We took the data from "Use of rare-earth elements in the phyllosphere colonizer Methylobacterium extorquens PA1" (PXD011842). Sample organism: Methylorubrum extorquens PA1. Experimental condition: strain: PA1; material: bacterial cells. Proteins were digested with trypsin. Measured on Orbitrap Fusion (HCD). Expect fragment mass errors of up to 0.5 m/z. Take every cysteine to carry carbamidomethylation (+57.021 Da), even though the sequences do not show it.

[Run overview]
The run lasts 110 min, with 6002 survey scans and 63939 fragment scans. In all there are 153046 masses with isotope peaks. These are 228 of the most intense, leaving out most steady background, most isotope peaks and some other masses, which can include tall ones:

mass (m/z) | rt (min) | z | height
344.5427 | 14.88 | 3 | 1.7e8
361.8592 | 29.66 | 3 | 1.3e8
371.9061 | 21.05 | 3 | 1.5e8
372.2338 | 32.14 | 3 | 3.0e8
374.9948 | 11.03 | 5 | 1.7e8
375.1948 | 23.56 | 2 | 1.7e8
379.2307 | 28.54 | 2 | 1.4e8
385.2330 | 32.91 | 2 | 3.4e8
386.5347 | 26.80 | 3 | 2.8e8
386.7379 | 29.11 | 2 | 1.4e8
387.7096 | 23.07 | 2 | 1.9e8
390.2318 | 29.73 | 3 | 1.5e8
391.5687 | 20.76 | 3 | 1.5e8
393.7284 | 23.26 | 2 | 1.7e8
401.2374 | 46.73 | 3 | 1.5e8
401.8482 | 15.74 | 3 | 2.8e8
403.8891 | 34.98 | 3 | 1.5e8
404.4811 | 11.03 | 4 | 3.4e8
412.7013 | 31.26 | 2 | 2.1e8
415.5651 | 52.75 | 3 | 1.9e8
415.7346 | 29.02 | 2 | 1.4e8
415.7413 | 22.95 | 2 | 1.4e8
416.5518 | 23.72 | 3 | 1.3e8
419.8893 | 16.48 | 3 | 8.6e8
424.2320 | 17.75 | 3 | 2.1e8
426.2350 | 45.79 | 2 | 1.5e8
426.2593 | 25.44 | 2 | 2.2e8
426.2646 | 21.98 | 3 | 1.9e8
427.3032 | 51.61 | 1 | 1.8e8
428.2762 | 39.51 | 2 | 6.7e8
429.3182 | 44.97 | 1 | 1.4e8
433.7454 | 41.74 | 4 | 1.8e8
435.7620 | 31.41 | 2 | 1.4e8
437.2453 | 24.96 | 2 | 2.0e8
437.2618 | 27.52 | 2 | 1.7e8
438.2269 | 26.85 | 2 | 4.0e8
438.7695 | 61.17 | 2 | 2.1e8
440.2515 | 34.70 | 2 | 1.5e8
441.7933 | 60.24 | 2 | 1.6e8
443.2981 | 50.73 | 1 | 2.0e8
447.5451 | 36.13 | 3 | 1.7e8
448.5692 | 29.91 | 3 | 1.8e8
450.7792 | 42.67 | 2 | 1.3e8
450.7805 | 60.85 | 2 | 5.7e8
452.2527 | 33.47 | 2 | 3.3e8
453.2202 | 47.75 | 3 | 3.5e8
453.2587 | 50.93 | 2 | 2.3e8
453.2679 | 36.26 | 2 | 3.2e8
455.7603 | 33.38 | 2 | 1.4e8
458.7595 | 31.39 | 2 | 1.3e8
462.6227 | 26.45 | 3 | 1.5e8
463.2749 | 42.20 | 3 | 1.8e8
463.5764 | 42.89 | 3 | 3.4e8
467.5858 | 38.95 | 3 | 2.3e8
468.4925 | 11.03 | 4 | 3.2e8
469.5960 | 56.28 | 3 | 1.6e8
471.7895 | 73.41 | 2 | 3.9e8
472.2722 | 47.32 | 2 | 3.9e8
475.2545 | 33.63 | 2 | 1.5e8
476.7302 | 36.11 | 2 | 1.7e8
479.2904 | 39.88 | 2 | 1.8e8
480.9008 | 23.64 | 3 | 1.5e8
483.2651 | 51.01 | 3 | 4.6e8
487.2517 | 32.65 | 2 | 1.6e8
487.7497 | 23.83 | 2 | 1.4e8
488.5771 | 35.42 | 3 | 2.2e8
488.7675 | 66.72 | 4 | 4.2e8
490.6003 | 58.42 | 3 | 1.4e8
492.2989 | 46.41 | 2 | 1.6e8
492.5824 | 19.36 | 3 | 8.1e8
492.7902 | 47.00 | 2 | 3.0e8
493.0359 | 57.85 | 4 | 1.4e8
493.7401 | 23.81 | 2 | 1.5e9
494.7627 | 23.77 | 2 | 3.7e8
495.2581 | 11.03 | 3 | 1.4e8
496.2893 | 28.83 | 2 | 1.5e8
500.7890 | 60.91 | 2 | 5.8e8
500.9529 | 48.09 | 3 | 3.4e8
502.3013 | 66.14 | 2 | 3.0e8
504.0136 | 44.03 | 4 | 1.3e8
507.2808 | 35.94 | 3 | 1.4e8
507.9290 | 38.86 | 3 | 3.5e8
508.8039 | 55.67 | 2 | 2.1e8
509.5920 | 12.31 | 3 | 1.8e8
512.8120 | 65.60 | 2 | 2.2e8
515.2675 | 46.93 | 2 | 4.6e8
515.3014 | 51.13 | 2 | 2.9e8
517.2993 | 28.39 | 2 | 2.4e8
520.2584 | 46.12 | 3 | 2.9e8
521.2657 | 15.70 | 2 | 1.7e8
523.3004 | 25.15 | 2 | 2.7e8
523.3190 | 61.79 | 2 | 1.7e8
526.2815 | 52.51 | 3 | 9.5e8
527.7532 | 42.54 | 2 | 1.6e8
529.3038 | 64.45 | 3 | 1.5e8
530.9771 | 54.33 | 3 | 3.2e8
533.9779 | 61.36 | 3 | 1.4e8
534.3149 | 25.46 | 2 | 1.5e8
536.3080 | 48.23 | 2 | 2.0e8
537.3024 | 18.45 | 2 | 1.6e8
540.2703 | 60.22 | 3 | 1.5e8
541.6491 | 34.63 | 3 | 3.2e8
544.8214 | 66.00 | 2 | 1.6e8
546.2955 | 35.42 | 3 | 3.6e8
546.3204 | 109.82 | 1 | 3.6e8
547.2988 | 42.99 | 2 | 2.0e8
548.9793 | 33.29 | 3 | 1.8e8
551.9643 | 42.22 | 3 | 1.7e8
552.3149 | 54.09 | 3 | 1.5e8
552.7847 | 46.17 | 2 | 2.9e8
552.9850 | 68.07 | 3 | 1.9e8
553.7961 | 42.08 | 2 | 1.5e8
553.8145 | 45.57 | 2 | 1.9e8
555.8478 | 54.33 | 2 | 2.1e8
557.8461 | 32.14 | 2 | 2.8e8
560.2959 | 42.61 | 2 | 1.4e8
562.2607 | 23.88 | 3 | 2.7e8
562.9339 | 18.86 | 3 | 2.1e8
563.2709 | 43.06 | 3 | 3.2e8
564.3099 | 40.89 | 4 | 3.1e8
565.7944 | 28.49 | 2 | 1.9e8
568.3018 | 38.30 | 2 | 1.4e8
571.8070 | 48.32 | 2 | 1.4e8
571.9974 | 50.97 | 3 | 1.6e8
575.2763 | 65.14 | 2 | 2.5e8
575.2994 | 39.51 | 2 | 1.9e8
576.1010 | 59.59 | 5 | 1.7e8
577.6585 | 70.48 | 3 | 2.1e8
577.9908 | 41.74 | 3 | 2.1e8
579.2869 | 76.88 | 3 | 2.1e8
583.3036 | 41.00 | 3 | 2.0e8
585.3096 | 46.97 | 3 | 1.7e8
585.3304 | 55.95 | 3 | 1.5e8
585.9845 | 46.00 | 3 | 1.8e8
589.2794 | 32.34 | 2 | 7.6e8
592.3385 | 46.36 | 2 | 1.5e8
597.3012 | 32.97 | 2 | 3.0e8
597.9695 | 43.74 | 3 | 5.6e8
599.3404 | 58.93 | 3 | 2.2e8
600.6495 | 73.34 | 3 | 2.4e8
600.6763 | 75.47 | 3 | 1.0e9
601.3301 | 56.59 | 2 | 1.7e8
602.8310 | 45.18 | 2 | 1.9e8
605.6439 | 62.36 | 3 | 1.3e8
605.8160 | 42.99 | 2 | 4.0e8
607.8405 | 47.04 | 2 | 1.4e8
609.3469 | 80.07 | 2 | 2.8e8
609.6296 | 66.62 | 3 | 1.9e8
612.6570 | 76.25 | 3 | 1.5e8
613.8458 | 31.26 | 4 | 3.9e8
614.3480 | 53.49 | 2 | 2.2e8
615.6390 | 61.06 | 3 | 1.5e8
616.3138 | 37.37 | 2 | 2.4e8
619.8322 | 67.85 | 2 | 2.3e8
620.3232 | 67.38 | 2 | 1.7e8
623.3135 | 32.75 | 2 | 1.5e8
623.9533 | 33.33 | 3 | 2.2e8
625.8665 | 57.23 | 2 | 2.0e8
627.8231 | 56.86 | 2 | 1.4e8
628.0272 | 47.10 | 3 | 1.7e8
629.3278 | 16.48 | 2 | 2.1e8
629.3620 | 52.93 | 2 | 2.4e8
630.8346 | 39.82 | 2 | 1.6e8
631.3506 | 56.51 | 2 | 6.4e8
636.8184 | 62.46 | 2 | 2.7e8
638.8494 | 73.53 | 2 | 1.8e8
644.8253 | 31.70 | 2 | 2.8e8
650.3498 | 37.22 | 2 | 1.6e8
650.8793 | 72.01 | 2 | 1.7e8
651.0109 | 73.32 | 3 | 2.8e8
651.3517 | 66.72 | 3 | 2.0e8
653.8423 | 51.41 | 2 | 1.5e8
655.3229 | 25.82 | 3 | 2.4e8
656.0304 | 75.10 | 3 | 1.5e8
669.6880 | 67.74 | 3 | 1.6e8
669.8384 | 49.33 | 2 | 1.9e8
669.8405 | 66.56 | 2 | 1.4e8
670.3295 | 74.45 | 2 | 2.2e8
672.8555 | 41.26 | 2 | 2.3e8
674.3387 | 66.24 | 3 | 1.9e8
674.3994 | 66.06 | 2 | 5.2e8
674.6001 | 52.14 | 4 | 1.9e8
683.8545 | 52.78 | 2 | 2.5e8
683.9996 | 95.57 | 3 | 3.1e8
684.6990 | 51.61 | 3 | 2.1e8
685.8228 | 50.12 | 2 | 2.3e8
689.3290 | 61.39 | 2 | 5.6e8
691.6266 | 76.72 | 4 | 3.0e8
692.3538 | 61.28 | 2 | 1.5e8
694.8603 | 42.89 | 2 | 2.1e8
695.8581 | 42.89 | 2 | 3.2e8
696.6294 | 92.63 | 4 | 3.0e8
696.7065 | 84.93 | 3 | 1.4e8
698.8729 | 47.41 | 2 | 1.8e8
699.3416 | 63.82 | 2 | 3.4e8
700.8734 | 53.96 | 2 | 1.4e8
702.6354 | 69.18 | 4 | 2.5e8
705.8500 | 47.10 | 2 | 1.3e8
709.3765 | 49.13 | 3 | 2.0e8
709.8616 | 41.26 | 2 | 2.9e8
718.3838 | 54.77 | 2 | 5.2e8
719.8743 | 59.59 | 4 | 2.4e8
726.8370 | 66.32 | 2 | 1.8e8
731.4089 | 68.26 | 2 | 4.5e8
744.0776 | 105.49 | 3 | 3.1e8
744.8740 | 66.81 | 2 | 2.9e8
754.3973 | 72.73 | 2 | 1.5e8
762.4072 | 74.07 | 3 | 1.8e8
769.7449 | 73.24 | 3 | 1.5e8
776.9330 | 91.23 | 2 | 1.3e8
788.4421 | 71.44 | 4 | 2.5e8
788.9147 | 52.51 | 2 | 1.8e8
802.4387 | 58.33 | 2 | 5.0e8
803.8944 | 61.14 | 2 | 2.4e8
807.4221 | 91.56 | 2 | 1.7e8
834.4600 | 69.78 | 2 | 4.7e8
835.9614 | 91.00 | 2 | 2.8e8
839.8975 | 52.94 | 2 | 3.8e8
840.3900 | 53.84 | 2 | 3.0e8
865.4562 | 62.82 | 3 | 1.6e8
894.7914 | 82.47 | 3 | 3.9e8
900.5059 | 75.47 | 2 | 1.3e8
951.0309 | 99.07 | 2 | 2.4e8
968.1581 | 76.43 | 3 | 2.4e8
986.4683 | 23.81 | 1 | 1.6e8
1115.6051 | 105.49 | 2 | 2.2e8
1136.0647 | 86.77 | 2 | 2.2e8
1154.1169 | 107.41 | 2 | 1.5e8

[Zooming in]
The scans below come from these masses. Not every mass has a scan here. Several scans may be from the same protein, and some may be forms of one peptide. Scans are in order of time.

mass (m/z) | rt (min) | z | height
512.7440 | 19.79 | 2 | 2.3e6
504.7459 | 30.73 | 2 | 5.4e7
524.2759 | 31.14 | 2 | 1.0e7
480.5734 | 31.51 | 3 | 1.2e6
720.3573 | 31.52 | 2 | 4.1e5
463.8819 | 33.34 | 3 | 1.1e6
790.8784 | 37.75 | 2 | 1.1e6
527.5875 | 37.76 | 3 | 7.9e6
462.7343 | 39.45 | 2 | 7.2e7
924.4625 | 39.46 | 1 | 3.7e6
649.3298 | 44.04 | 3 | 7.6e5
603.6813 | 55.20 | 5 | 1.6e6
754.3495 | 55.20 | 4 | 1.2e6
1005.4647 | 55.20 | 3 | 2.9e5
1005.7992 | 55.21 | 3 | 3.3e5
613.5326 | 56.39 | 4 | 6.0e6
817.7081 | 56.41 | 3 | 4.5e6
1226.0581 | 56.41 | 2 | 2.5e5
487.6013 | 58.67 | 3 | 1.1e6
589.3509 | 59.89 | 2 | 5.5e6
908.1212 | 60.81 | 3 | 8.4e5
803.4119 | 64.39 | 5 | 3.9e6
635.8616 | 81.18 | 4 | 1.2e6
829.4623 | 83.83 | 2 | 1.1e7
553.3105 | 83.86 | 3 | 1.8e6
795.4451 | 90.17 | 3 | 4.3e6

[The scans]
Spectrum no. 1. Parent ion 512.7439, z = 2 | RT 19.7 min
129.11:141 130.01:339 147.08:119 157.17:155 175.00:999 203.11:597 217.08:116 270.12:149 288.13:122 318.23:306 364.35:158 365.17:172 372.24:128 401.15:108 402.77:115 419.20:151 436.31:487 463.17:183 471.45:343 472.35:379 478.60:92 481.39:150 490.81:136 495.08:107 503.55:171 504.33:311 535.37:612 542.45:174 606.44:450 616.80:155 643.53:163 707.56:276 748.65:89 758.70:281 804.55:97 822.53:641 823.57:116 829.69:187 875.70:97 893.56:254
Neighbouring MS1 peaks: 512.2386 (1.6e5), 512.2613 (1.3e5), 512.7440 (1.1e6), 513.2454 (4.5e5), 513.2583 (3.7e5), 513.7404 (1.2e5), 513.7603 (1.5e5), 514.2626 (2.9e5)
Candidate peptides: {"MADTAVAM[+15.9949]AK": 0.99}
Peaks accounted for: y1-H2O at 129.11, y1 at 147.08, b2 at 203.11, b3 at 318.23, y3 at 365.17, b4-H2O at 401.15, b4 at 419.20, y4 at 436.31, b5-H2O at 472.35, y5 at 535.37, y6 at 606.44, y7 at 707.56, y8 at 822.53, y8 isotope at 823.57, y9 at 893.56

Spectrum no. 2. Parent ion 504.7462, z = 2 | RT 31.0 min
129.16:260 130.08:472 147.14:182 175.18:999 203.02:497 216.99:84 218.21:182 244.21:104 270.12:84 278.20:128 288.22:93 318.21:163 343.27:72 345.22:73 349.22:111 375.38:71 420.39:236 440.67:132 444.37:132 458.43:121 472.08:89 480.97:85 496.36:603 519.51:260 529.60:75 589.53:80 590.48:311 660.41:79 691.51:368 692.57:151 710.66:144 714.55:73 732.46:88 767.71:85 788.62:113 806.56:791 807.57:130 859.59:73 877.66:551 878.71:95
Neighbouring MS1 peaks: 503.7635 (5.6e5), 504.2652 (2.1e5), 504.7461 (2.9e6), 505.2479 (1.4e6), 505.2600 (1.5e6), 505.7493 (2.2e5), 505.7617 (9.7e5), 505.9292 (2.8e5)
Compared with scan 1, this peptide measures about 16.00 Da lighter. The peaks in common include scan 1's b2, b3 and y1. Shifted by that mass: that scan's y3 to 349.22, y4 to 420.39, y5 to 519.51, y6 to 590.48, y7 to 691.51.
Candidate peptides: {"MADTAVAMAK": 0.99}
Peaks accounted for: y1-H2O at 129.16, y1 at 147.14, a2 at 175.18, b2 at 203.02, y2 at 218.21, b3 at 318.21, y3 at 349.22, y4 at 420.39, y5 at 519.51, b6 at 589.53, y6 at 590.48, b7 at 660.41, y7 at 691.51, y7 isotope at 692.57, y8-H2O at 788.62, y8 at 806.56, y8 isotope at 807.57, y9-H2O at 859.59, y9 at 877.66, y9 isotope at 878.71

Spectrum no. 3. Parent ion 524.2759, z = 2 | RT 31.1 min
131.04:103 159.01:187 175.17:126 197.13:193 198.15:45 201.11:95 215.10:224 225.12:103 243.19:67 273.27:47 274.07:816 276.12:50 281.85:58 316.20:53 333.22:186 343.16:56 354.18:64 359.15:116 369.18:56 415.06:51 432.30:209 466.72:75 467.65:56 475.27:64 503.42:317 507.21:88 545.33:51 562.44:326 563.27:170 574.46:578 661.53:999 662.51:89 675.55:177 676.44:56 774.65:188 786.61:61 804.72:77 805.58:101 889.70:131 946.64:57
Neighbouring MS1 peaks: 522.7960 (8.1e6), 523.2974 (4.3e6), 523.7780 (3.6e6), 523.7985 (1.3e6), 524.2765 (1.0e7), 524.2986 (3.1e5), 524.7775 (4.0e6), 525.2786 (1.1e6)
Candidate peptides: {"TGDLSAAVGTR": 0.99}
Peaks accounted for: a2 at 131.04, b2 at 159.01, y1 at 175.17, y5-H2O++ at 243.19, b3 at 274.07, y2 at 276.12, y3-NH3 at 316.20, y3 at 333.22, a4 at 359.15, b4-H2O at 369.18, y4 at 432.30, y5 at 503.42, b6 at 545.33, y6 at 574.46, y7 at 661.53, y7 isotope at 662.51, y8 at 774.65, y9 at 889.70, y10 at 946.64

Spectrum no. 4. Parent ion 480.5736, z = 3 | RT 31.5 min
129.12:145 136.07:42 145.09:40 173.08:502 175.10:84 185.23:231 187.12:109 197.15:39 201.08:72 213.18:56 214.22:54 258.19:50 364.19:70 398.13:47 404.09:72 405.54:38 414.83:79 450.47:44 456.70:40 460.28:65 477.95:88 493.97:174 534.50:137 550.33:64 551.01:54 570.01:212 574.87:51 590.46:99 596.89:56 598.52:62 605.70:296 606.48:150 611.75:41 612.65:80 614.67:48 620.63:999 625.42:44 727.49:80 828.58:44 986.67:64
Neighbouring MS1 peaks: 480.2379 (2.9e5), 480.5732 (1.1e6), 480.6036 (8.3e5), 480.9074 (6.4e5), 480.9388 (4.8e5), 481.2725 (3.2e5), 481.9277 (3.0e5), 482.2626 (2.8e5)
Candidate peptides: {"SITALCGNEYRR": 0.99}
Peaks accounted for: immonium Y at 136.07, a2 at 173.08, y1 at 175.10, b4++ at 187.12, b2 at 201.08, y7++ at 477.95, y3 at 493.97, y8++ at 534.50, y9++ at 570.01, y10++ at 620.63

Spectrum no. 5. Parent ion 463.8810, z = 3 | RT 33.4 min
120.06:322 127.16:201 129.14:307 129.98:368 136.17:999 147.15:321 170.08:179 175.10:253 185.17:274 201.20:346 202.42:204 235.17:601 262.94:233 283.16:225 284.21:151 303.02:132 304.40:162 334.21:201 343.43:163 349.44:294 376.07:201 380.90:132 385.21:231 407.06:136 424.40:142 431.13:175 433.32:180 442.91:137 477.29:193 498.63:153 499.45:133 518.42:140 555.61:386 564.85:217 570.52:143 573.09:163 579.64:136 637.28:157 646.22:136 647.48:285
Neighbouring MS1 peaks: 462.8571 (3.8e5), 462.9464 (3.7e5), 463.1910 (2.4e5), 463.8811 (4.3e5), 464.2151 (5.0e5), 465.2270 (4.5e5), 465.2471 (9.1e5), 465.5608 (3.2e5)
Candidate peptides: unknown

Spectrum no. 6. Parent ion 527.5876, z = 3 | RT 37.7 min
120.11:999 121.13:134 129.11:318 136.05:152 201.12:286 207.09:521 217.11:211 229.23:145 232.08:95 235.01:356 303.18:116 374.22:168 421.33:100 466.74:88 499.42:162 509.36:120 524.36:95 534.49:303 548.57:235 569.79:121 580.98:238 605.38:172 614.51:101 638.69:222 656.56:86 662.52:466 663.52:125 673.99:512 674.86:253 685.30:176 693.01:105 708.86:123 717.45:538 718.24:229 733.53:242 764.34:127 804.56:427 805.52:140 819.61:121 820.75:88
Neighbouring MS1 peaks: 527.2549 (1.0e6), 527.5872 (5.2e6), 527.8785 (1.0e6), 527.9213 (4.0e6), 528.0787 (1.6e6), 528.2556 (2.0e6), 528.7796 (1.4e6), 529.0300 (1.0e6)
Candidate peptides: {"FSADLDKAAGACAAGR": 0.99}
Peaks accounted for: immonium F at 120.11, a2 at 207.09, y2 at 232.08, y3 or y6++ at 303.18, y4 at 374.22, b4 at 421.33, y11++ or b11++ at 524.36, y5 or b5 at 534.49, y12++ at 580.98, y6 at 605.38, y13++ at 638.69, y7 at 662.52, y7 isotope at 663.52, y14++ at 673.99, y15++ at 717.45, y8 at 733.53, y9 at 804.56, y9 isotope at 805.52

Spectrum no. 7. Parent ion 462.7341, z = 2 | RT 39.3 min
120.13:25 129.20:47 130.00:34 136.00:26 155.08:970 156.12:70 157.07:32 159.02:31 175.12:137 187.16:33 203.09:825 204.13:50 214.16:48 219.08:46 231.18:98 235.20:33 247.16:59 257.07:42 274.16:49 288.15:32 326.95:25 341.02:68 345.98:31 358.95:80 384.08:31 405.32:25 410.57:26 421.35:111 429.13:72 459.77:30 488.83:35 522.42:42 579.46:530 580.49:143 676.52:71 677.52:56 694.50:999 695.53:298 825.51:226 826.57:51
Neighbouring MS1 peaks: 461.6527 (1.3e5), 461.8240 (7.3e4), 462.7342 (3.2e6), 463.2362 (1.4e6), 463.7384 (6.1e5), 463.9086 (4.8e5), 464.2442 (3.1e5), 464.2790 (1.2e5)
Candidate peptides: {"VMDGTFVR": 0.99}
Peaks accounted for: immonium F at 120.13, y1 at 175.12, a2 at 203.09, b2 at 231.18, y2 at 274.16, y3 at 421.35, y4 at 522.42, y5 at 579.46, y5 isotope at 580.49, y6-H2O at 676.52, y6 at 694.50, y6 isotope at 695.53, y7 at 825.51, y7 isotope at 826.57

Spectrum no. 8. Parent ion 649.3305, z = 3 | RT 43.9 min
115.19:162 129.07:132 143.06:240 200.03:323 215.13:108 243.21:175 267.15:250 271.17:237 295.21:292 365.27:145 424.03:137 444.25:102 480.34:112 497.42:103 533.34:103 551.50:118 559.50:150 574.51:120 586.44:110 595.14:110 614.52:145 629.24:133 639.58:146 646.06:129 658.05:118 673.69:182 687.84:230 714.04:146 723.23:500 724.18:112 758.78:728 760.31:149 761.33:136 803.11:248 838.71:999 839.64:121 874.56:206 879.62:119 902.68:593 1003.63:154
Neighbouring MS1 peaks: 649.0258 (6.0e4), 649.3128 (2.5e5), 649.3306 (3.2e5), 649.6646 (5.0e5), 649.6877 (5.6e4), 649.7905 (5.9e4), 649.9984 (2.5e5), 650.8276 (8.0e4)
Candidate peptides: {"AAGACAAGREGEATSLLAAAK": 0.90}
Peaks accounted for: a2 at 115.19, y1-H2O at 129.07, b2 at 143.06, b3 at 200.03, b4 at 271.17, b12++ at 551.50, y17+++ at 559.50, y6 at 586.44, y14++ at 687.84, y15-H2O++ at 714.04, y15++ at 723.23, y16++ at 758.78, y17++ at 838.71, y19++ at 902.68

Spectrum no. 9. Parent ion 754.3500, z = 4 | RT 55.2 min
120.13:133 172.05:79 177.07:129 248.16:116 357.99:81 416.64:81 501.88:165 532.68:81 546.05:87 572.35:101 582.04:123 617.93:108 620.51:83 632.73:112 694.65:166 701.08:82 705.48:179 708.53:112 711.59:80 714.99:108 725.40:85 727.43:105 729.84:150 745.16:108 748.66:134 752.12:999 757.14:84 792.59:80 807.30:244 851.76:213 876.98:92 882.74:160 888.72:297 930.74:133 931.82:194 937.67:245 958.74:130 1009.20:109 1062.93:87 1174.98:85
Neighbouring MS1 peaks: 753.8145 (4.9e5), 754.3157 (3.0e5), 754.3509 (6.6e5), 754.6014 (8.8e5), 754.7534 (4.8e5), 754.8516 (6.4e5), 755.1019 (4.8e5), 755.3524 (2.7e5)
Candidate peptides: {"GFM[+15.9949]TTIHSYTNDQPSLDQMHKDLYR": 0.90}
Peaks accounted for: immonium F at 120.13, a2 at 177.07, y12+++ at 501.88, y8++ at 546.05, y12++ at 752.12, b13++ at 757.14, y22+++ at 888.72, y15++ at 930.74, y23+++ at 937.67, y17++ at 1062.93, y19++ at 1174.98

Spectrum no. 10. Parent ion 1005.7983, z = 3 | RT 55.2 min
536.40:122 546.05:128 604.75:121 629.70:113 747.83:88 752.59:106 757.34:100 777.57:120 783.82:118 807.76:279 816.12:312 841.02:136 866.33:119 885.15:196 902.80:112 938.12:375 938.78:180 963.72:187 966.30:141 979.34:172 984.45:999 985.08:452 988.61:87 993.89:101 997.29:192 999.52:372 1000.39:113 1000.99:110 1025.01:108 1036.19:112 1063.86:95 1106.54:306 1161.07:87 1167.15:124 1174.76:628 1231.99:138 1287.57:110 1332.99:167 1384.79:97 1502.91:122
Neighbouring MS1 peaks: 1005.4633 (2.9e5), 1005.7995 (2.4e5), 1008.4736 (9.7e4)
Candidate peptides: {"GFM[+15.9949]TTIHSYTNDQPSLDQMHKDLYR at M+1": 0.30, "GFM[+15.9949]TTIHSYTN[+0.9840]DQPSLDQMHKDLYR": 0.15, "GFM[+15.9949]TTIHSYTNDQ[+0.9840]PSLDQMHKDLYR": 0.05}
Peaks accounted for, taking the likeliest candidate: y8++ at 546.05, b13-H2O++ at 747.83, y13++ at 816.12, parent-H2O+++ at 999.52, b20++ at 1161.07, y19++ at 1174.76, y12 at 1502.91

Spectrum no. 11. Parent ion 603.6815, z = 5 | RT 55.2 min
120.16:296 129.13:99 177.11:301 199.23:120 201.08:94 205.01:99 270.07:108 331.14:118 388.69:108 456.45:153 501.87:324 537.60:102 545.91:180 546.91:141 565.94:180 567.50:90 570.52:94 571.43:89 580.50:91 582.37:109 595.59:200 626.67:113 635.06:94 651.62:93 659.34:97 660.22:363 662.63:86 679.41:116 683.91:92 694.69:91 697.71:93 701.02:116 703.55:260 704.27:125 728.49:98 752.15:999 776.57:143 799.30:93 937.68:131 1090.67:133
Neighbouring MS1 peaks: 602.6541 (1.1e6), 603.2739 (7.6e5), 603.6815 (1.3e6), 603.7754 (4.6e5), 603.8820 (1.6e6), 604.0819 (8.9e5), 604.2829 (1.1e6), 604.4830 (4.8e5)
The same neutral mass as scan 9, in a different charge state and at about the same time. Shared peaks include that scan's y8++, y12++, y12+++ and y23+++.
Candidate peptides: {"GFM[+15.9949]TTIHSYTNDQPSLDQMHKDLYR": 0.90}
Peaks accounted for: immonium F at 120.16, a2 at 177.11, b2 at 205.01, y12+++ at 501.87, y8++ at 545.91, y10++ at 660.22, b12-H2O++ at 683.91, y11++ at 703.55, y12++ at 752.15, y23+++ at 937.68, y8 at 1090.67

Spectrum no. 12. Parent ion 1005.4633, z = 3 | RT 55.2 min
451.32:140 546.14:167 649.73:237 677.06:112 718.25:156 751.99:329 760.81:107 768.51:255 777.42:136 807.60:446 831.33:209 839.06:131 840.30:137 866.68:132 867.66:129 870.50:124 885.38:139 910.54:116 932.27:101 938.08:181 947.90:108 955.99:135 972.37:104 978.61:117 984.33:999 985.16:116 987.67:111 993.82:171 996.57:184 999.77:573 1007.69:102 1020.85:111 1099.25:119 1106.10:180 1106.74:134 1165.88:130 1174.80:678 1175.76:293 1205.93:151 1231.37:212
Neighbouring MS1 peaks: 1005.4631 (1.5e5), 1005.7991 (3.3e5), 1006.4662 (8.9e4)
Candidate peptides: {"GFM[+15.9949]TTIHSYTNDQPSLDQMHKDLYR": 0.90}
Peaks accounted for: y3 at 451.32, y12++ at 751.99, y6 at 831.33, parent-H2O+++ at 999.77, y18++ at 1106.10, y19++ at 1174.80, y20++ at 1231.37

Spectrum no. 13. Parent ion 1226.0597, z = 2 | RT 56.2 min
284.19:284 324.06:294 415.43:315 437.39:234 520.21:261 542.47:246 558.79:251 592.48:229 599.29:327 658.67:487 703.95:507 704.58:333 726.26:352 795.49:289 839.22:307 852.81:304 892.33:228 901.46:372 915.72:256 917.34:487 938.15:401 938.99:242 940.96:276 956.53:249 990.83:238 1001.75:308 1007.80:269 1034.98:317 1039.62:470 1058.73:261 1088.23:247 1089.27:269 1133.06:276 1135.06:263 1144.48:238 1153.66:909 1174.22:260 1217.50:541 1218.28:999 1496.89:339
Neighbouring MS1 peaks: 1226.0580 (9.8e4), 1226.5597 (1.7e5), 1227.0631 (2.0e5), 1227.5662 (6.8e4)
Candidate peptides: {"GFMTTIHSYTNDQPSLDQMHK": 0.90}
Peaks accounted for: y2 at 284.19, y3 at 415.43, b4 at 437.39, y5 at 658.67, y15-H2O++ at 892.33, y18++ at 1058.73, parent-H2O++ at 1217.50, b13 at 1496.89

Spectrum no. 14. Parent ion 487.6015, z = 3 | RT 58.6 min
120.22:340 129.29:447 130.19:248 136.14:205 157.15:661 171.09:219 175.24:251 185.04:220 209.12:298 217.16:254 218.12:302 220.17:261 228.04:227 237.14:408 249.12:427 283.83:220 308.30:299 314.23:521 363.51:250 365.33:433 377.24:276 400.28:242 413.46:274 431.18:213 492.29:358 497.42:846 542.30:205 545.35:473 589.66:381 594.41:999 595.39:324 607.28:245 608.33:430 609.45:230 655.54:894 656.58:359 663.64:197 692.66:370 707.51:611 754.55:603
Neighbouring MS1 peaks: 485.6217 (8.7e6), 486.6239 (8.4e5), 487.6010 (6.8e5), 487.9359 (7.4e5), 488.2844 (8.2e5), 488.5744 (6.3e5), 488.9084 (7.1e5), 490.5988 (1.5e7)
Candidate peptides: {"ALVHAYVLNDFAK": 0.99}
Peaks accounted for: immonium F at 120.22, y1-H2O at 129.29, immonium Y at 136.14, a2 at 157.15, y2 at 218.12, y3 at 365.33, b5 at 492.29, y10++ at 589.66, y5 at 594.41, y5 isotope at 595.39, b6 at 655.54, b6 isotope at 656.58, y6 at 707.51, b7 at 754.55

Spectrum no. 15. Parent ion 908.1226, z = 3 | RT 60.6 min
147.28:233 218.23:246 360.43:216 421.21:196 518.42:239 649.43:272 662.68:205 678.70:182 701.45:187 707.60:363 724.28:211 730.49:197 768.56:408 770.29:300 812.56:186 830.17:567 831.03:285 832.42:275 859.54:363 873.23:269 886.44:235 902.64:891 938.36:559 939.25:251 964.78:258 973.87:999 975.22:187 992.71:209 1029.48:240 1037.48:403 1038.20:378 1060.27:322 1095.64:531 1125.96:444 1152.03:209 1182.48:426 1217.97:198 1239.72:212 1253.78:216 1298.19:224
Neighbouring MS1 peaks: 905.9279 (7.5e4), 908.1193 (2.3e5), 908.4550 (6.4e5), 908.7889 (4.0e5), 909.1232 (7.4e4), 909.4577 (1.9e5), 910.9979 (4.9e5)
Candidate peptides: {"FSADLDKAAGACAAGREGEATSLLAAAK": 0.90}
Peaks accounted for: y1 at 147.28, y2 at 218.23, y4 at 360.43, b4 at 421.21, b6 at 649.43, y23+++ at 730.49, y24+++ at 768.56, b25+++ at 812.56, y27+++ or b27+++ at 859.54, y20++ at 938.36, y21-H2O++ at 964.78, y21++ at 973.87, b20++ at 975.22, b11-H2O or y22-NH3++ at 1029.48, y22++ at 1037.48, b22-H2O++ at 1060.27, b23++ at 1125.96, y24++ at 1152.03, b24++ at 1182.48, b25++ at 1217.97

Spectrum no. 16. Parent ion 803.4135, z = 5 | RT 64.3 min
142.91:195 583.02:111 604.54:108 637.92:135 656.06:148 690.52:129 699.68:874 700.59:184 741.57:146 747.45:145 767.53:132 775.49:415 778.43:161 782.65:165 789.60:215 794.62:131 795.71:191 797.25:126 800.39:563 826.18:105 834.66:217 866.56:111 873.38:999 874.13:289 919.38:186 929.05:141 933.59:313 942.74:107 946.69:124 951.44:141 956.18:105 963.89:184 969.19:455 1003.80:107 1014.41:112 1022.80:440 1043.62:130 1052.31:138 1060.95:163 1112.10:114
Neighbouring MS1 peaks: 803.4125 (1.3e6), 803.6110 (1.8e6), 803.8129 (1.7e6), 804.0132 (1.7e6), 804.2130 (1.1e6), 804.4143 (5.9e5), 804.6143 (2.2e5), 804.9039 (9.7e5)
Candidate peptides: {"AAAAGPLKGVLGVTDRPNVSIDFNHDPHSSTFHLDQTK": 0.60}
Peaks accounted for: b2 at 142.91, y12++ at 699.68, y6 at 741.57, b25+++ at 834.66, b20-H2O++ at 929.05, y16++ at 956.18, b22++ at 1052.31, y30+++ at 1112.10

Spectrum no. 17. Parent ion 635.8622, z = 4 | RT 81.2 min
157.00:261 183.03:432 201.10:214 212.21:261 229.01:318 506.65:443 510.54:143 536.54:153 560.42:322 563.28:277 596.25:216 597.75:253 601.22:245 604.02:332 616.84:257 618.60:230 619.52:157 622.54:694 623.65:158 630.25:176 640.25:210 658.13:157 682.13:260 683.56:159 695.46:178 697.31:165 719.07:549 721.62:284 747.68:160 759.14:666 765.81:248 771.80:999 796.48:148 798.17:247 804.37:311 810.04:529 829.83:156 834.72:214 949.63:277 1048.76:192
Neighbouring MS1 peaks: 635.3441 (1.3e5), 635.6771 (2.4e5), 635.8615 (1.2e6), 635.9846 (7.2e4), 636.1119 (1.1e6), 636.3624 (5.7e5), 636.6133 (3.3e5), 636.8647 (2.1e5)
Candidate peptides: {"LDGTAIRVPTPNVSAVDLVFTAKR": 0.99}
Peaks accounted for: a2 at 201.10, b2 at 229.01, y14+++ at 506.65, y10++ at 560.42, y11++ at 604.02, b12++ at 618.60, y5 at 622.54, y5 isotope at 623.65, y19+++ at 695.46, y20+++ at 719.07, y6 at 721.62, y14++ at 759.14, y22+++ at 771.80, b16++ at 796.48, y7 at 834.72, y8 at 949.63, y9 at 1048.76

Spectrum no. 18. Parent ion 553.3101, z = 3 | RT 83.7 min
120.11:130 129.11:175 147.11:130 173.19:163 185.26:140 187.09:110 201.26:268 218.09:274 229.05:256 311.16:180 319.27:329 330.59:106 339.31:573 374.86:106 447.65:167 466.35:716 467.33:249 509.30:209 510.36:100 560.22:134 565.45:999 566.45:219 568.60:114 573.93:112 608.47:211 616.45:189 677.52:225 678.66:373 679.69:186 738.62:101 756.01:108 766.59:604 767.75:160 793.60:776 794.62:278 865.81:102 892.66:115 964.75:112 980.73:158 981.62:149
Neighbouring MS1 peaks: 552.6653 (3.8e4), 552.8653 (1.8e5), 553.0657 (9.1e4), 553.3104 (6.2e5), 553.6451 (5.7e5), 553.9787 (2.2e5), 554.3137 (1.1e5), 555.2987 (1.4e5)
Candidate peptides: {"VPTPNVSAVDLVFTAK": 0.99}
Peaks accounted for: immonium F at 120.11, y1 at 147.11, y2-NH3 at 201.26, y2 at 218.09, y3 at 319.27, b8-H2O++ at 374.86, y4 at 466.35, y4 isotope at 467.33, b5 at 509.30, y5 at 565.45, y5 isotope at 566.45, b6 at 608.47, b7-H2O at 677.52, y6 at 678.66, y6 isotope at 679.69, b8 at 766.59, b8 isotope at 767.75, y7 at 793.60, y7 isotope at 794.62, y8 at 892.66, b10 at 980.73

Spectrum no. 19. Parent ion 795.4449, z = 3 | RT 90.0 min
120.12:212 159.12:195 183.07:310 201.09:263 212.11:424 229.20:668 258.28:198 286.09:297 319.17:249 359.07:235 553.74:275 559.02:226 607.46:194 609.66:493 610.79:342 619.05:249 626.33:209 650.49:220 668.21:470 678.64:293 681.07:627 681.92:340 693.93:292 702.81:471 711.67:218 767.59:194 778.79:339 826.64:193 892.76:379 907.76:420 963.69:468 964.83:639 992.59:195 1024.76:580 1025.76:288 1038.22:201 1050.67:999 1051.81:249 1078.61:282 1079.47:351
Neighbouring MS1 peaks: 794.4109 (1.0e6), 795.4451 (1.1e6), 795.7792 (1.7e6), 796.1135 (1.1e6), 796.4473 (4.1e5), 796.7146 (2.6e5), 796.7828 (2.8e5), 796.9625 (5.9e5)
Against scan 17, this peptide measures about 156.11 Da lighter. The peaks in common include that scan's b2. Shifted by that mass, divided by the ion's charge: that scan's y7 to 678.64 (y6 here), y9 to 892.76 (y8 here), y14++ to 681.07 (y13++ here).
Candidate peptides: {"LDGTAIRVPTPNVSAVDLVFTAK": 0.90}
Peaks accounted for: immonium F at 120.12, b2 at 229.20, a3 at 258.28, b3 at 286.09, y3 at 319.17, b12-H2O++ at 609.66, b13++ at 668.21, y6 at 678.64, y13++ at 681.07, b14++ at 711.67, b8 at 826.64, y8 at 892.76, y17++ at 907.76, y9 at 963.69, b10 at 1024.76, b10 isotope at 1025.76, y10 at 1050.67, y10 isotope at 1051.81, y21++ at 1078.61

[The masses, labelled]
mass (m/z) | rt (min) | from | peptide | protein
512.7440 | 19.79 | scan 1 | MADTAVAM[+15.9949]AK | gapA
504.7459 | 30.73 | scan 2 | MADTAVAMAK | gapA
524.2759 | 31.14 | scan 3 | TGDLSAAVGTR | Lipoprotein (B7KQH5)
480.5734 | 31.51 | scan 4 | SITALCGNEYRR | pth
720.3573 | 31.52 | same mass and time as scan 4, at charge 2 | SITALCGNEYRR | pth
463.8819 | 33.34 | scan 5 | not assigned | -
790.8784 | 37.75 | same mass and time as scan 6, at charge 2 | FSADLDKAAGACAAGR | Lipoprotein (B7KQH5)
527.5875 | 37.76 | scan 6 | FSADLDKAAGACAAGR | Lipoprotein (B7KQH5)
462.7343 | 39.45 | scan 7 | VMDGTFVR | gapA
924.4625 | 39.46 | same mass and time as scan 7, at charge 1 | VMDGTFVR | gapA
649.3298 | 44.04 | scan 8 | AAGACAAGREGEATSLLAAAK | Lipoprotein (B7KQH5)
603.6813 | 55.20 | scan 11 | GFM[+15.9949]TTIHSYTNDQPSLDQMHKDLYR | gapA
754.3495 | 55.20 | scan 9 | GFM[+15.9949]TTIHSYTNDQPSLDQMHKDLYR | gapA
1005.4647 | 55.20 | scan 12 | GFM[+15.9949]TTIHSYTNDQPSLDQMHKDLYR | gapA
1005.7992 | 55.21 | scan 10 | GFM[+15.9949]TTIHSYTNDQPSLDQMHKDLYR at M+1 (only a guess) | gapA, if the peptide is right
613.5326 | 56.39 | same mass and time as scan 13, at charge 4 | GFMTTIHSYTNDQPSLDQMHK | gapA
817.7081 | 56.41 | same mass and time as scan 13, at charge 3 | GFMTTIHSYTNDQPSLDQMHK | gapA
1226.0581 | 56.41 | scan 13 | GFMTTIHSYTNDQPSLDQMHK | gapA
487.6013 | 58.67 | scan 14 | ALVHAYVLNDFAK | pth
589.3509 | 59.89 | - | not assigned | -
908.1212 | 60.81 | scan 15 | FSADLDKAAGACAAGREGEATSLLAAAK | Lipoprotein (B7KQH5)
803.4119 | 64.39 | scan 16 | AAAAGPLKGVLGVTDRPNVSIDFNHDPHSSTFHLDQTK (uncertain) | gapA, if the peptide is right
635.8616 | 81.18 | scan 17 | LDGTAIRVPTPNVSAVDLVFTAKR | gapA
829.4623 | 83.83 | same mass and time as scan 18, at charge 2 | VPTPNVSAVDLVFTAK | gapA
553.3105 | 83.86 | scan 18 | VPTPNVSAVDLVFTAK | gapA
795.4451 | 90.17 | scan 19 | LDGTAIRVPTPNVSAVDLVFTAK | gapA

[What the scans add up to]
- Scans 1, 2, 7, 9, 11, 12, 13, 17, 18 and 19: 7 peptides of Glyceraldehyde-3-phosphate dehydrogenase (gapA, A0A1P8QU99, Methylorubrum extorquens). These scans cover residues 174-198, 228-251, 302-309 and 324-333 of its 335 residues. Scans 10 and 16 may belong here too.
- Scans 3, 6, 8 and 15: 4 peptides of Lipoprotein (Mchl_2900, B7KQH5, Methylorubrum extorquens). These scans cover residues 64-102 of its 108 residues.
- Scans 4 and 14: 2 peptides of Peptidyl-tRNA hydrolase (pth, A9W5L3, Methylorubrum extorquens). These scans cover residues 116-127 and 139-151 of its 210 residues.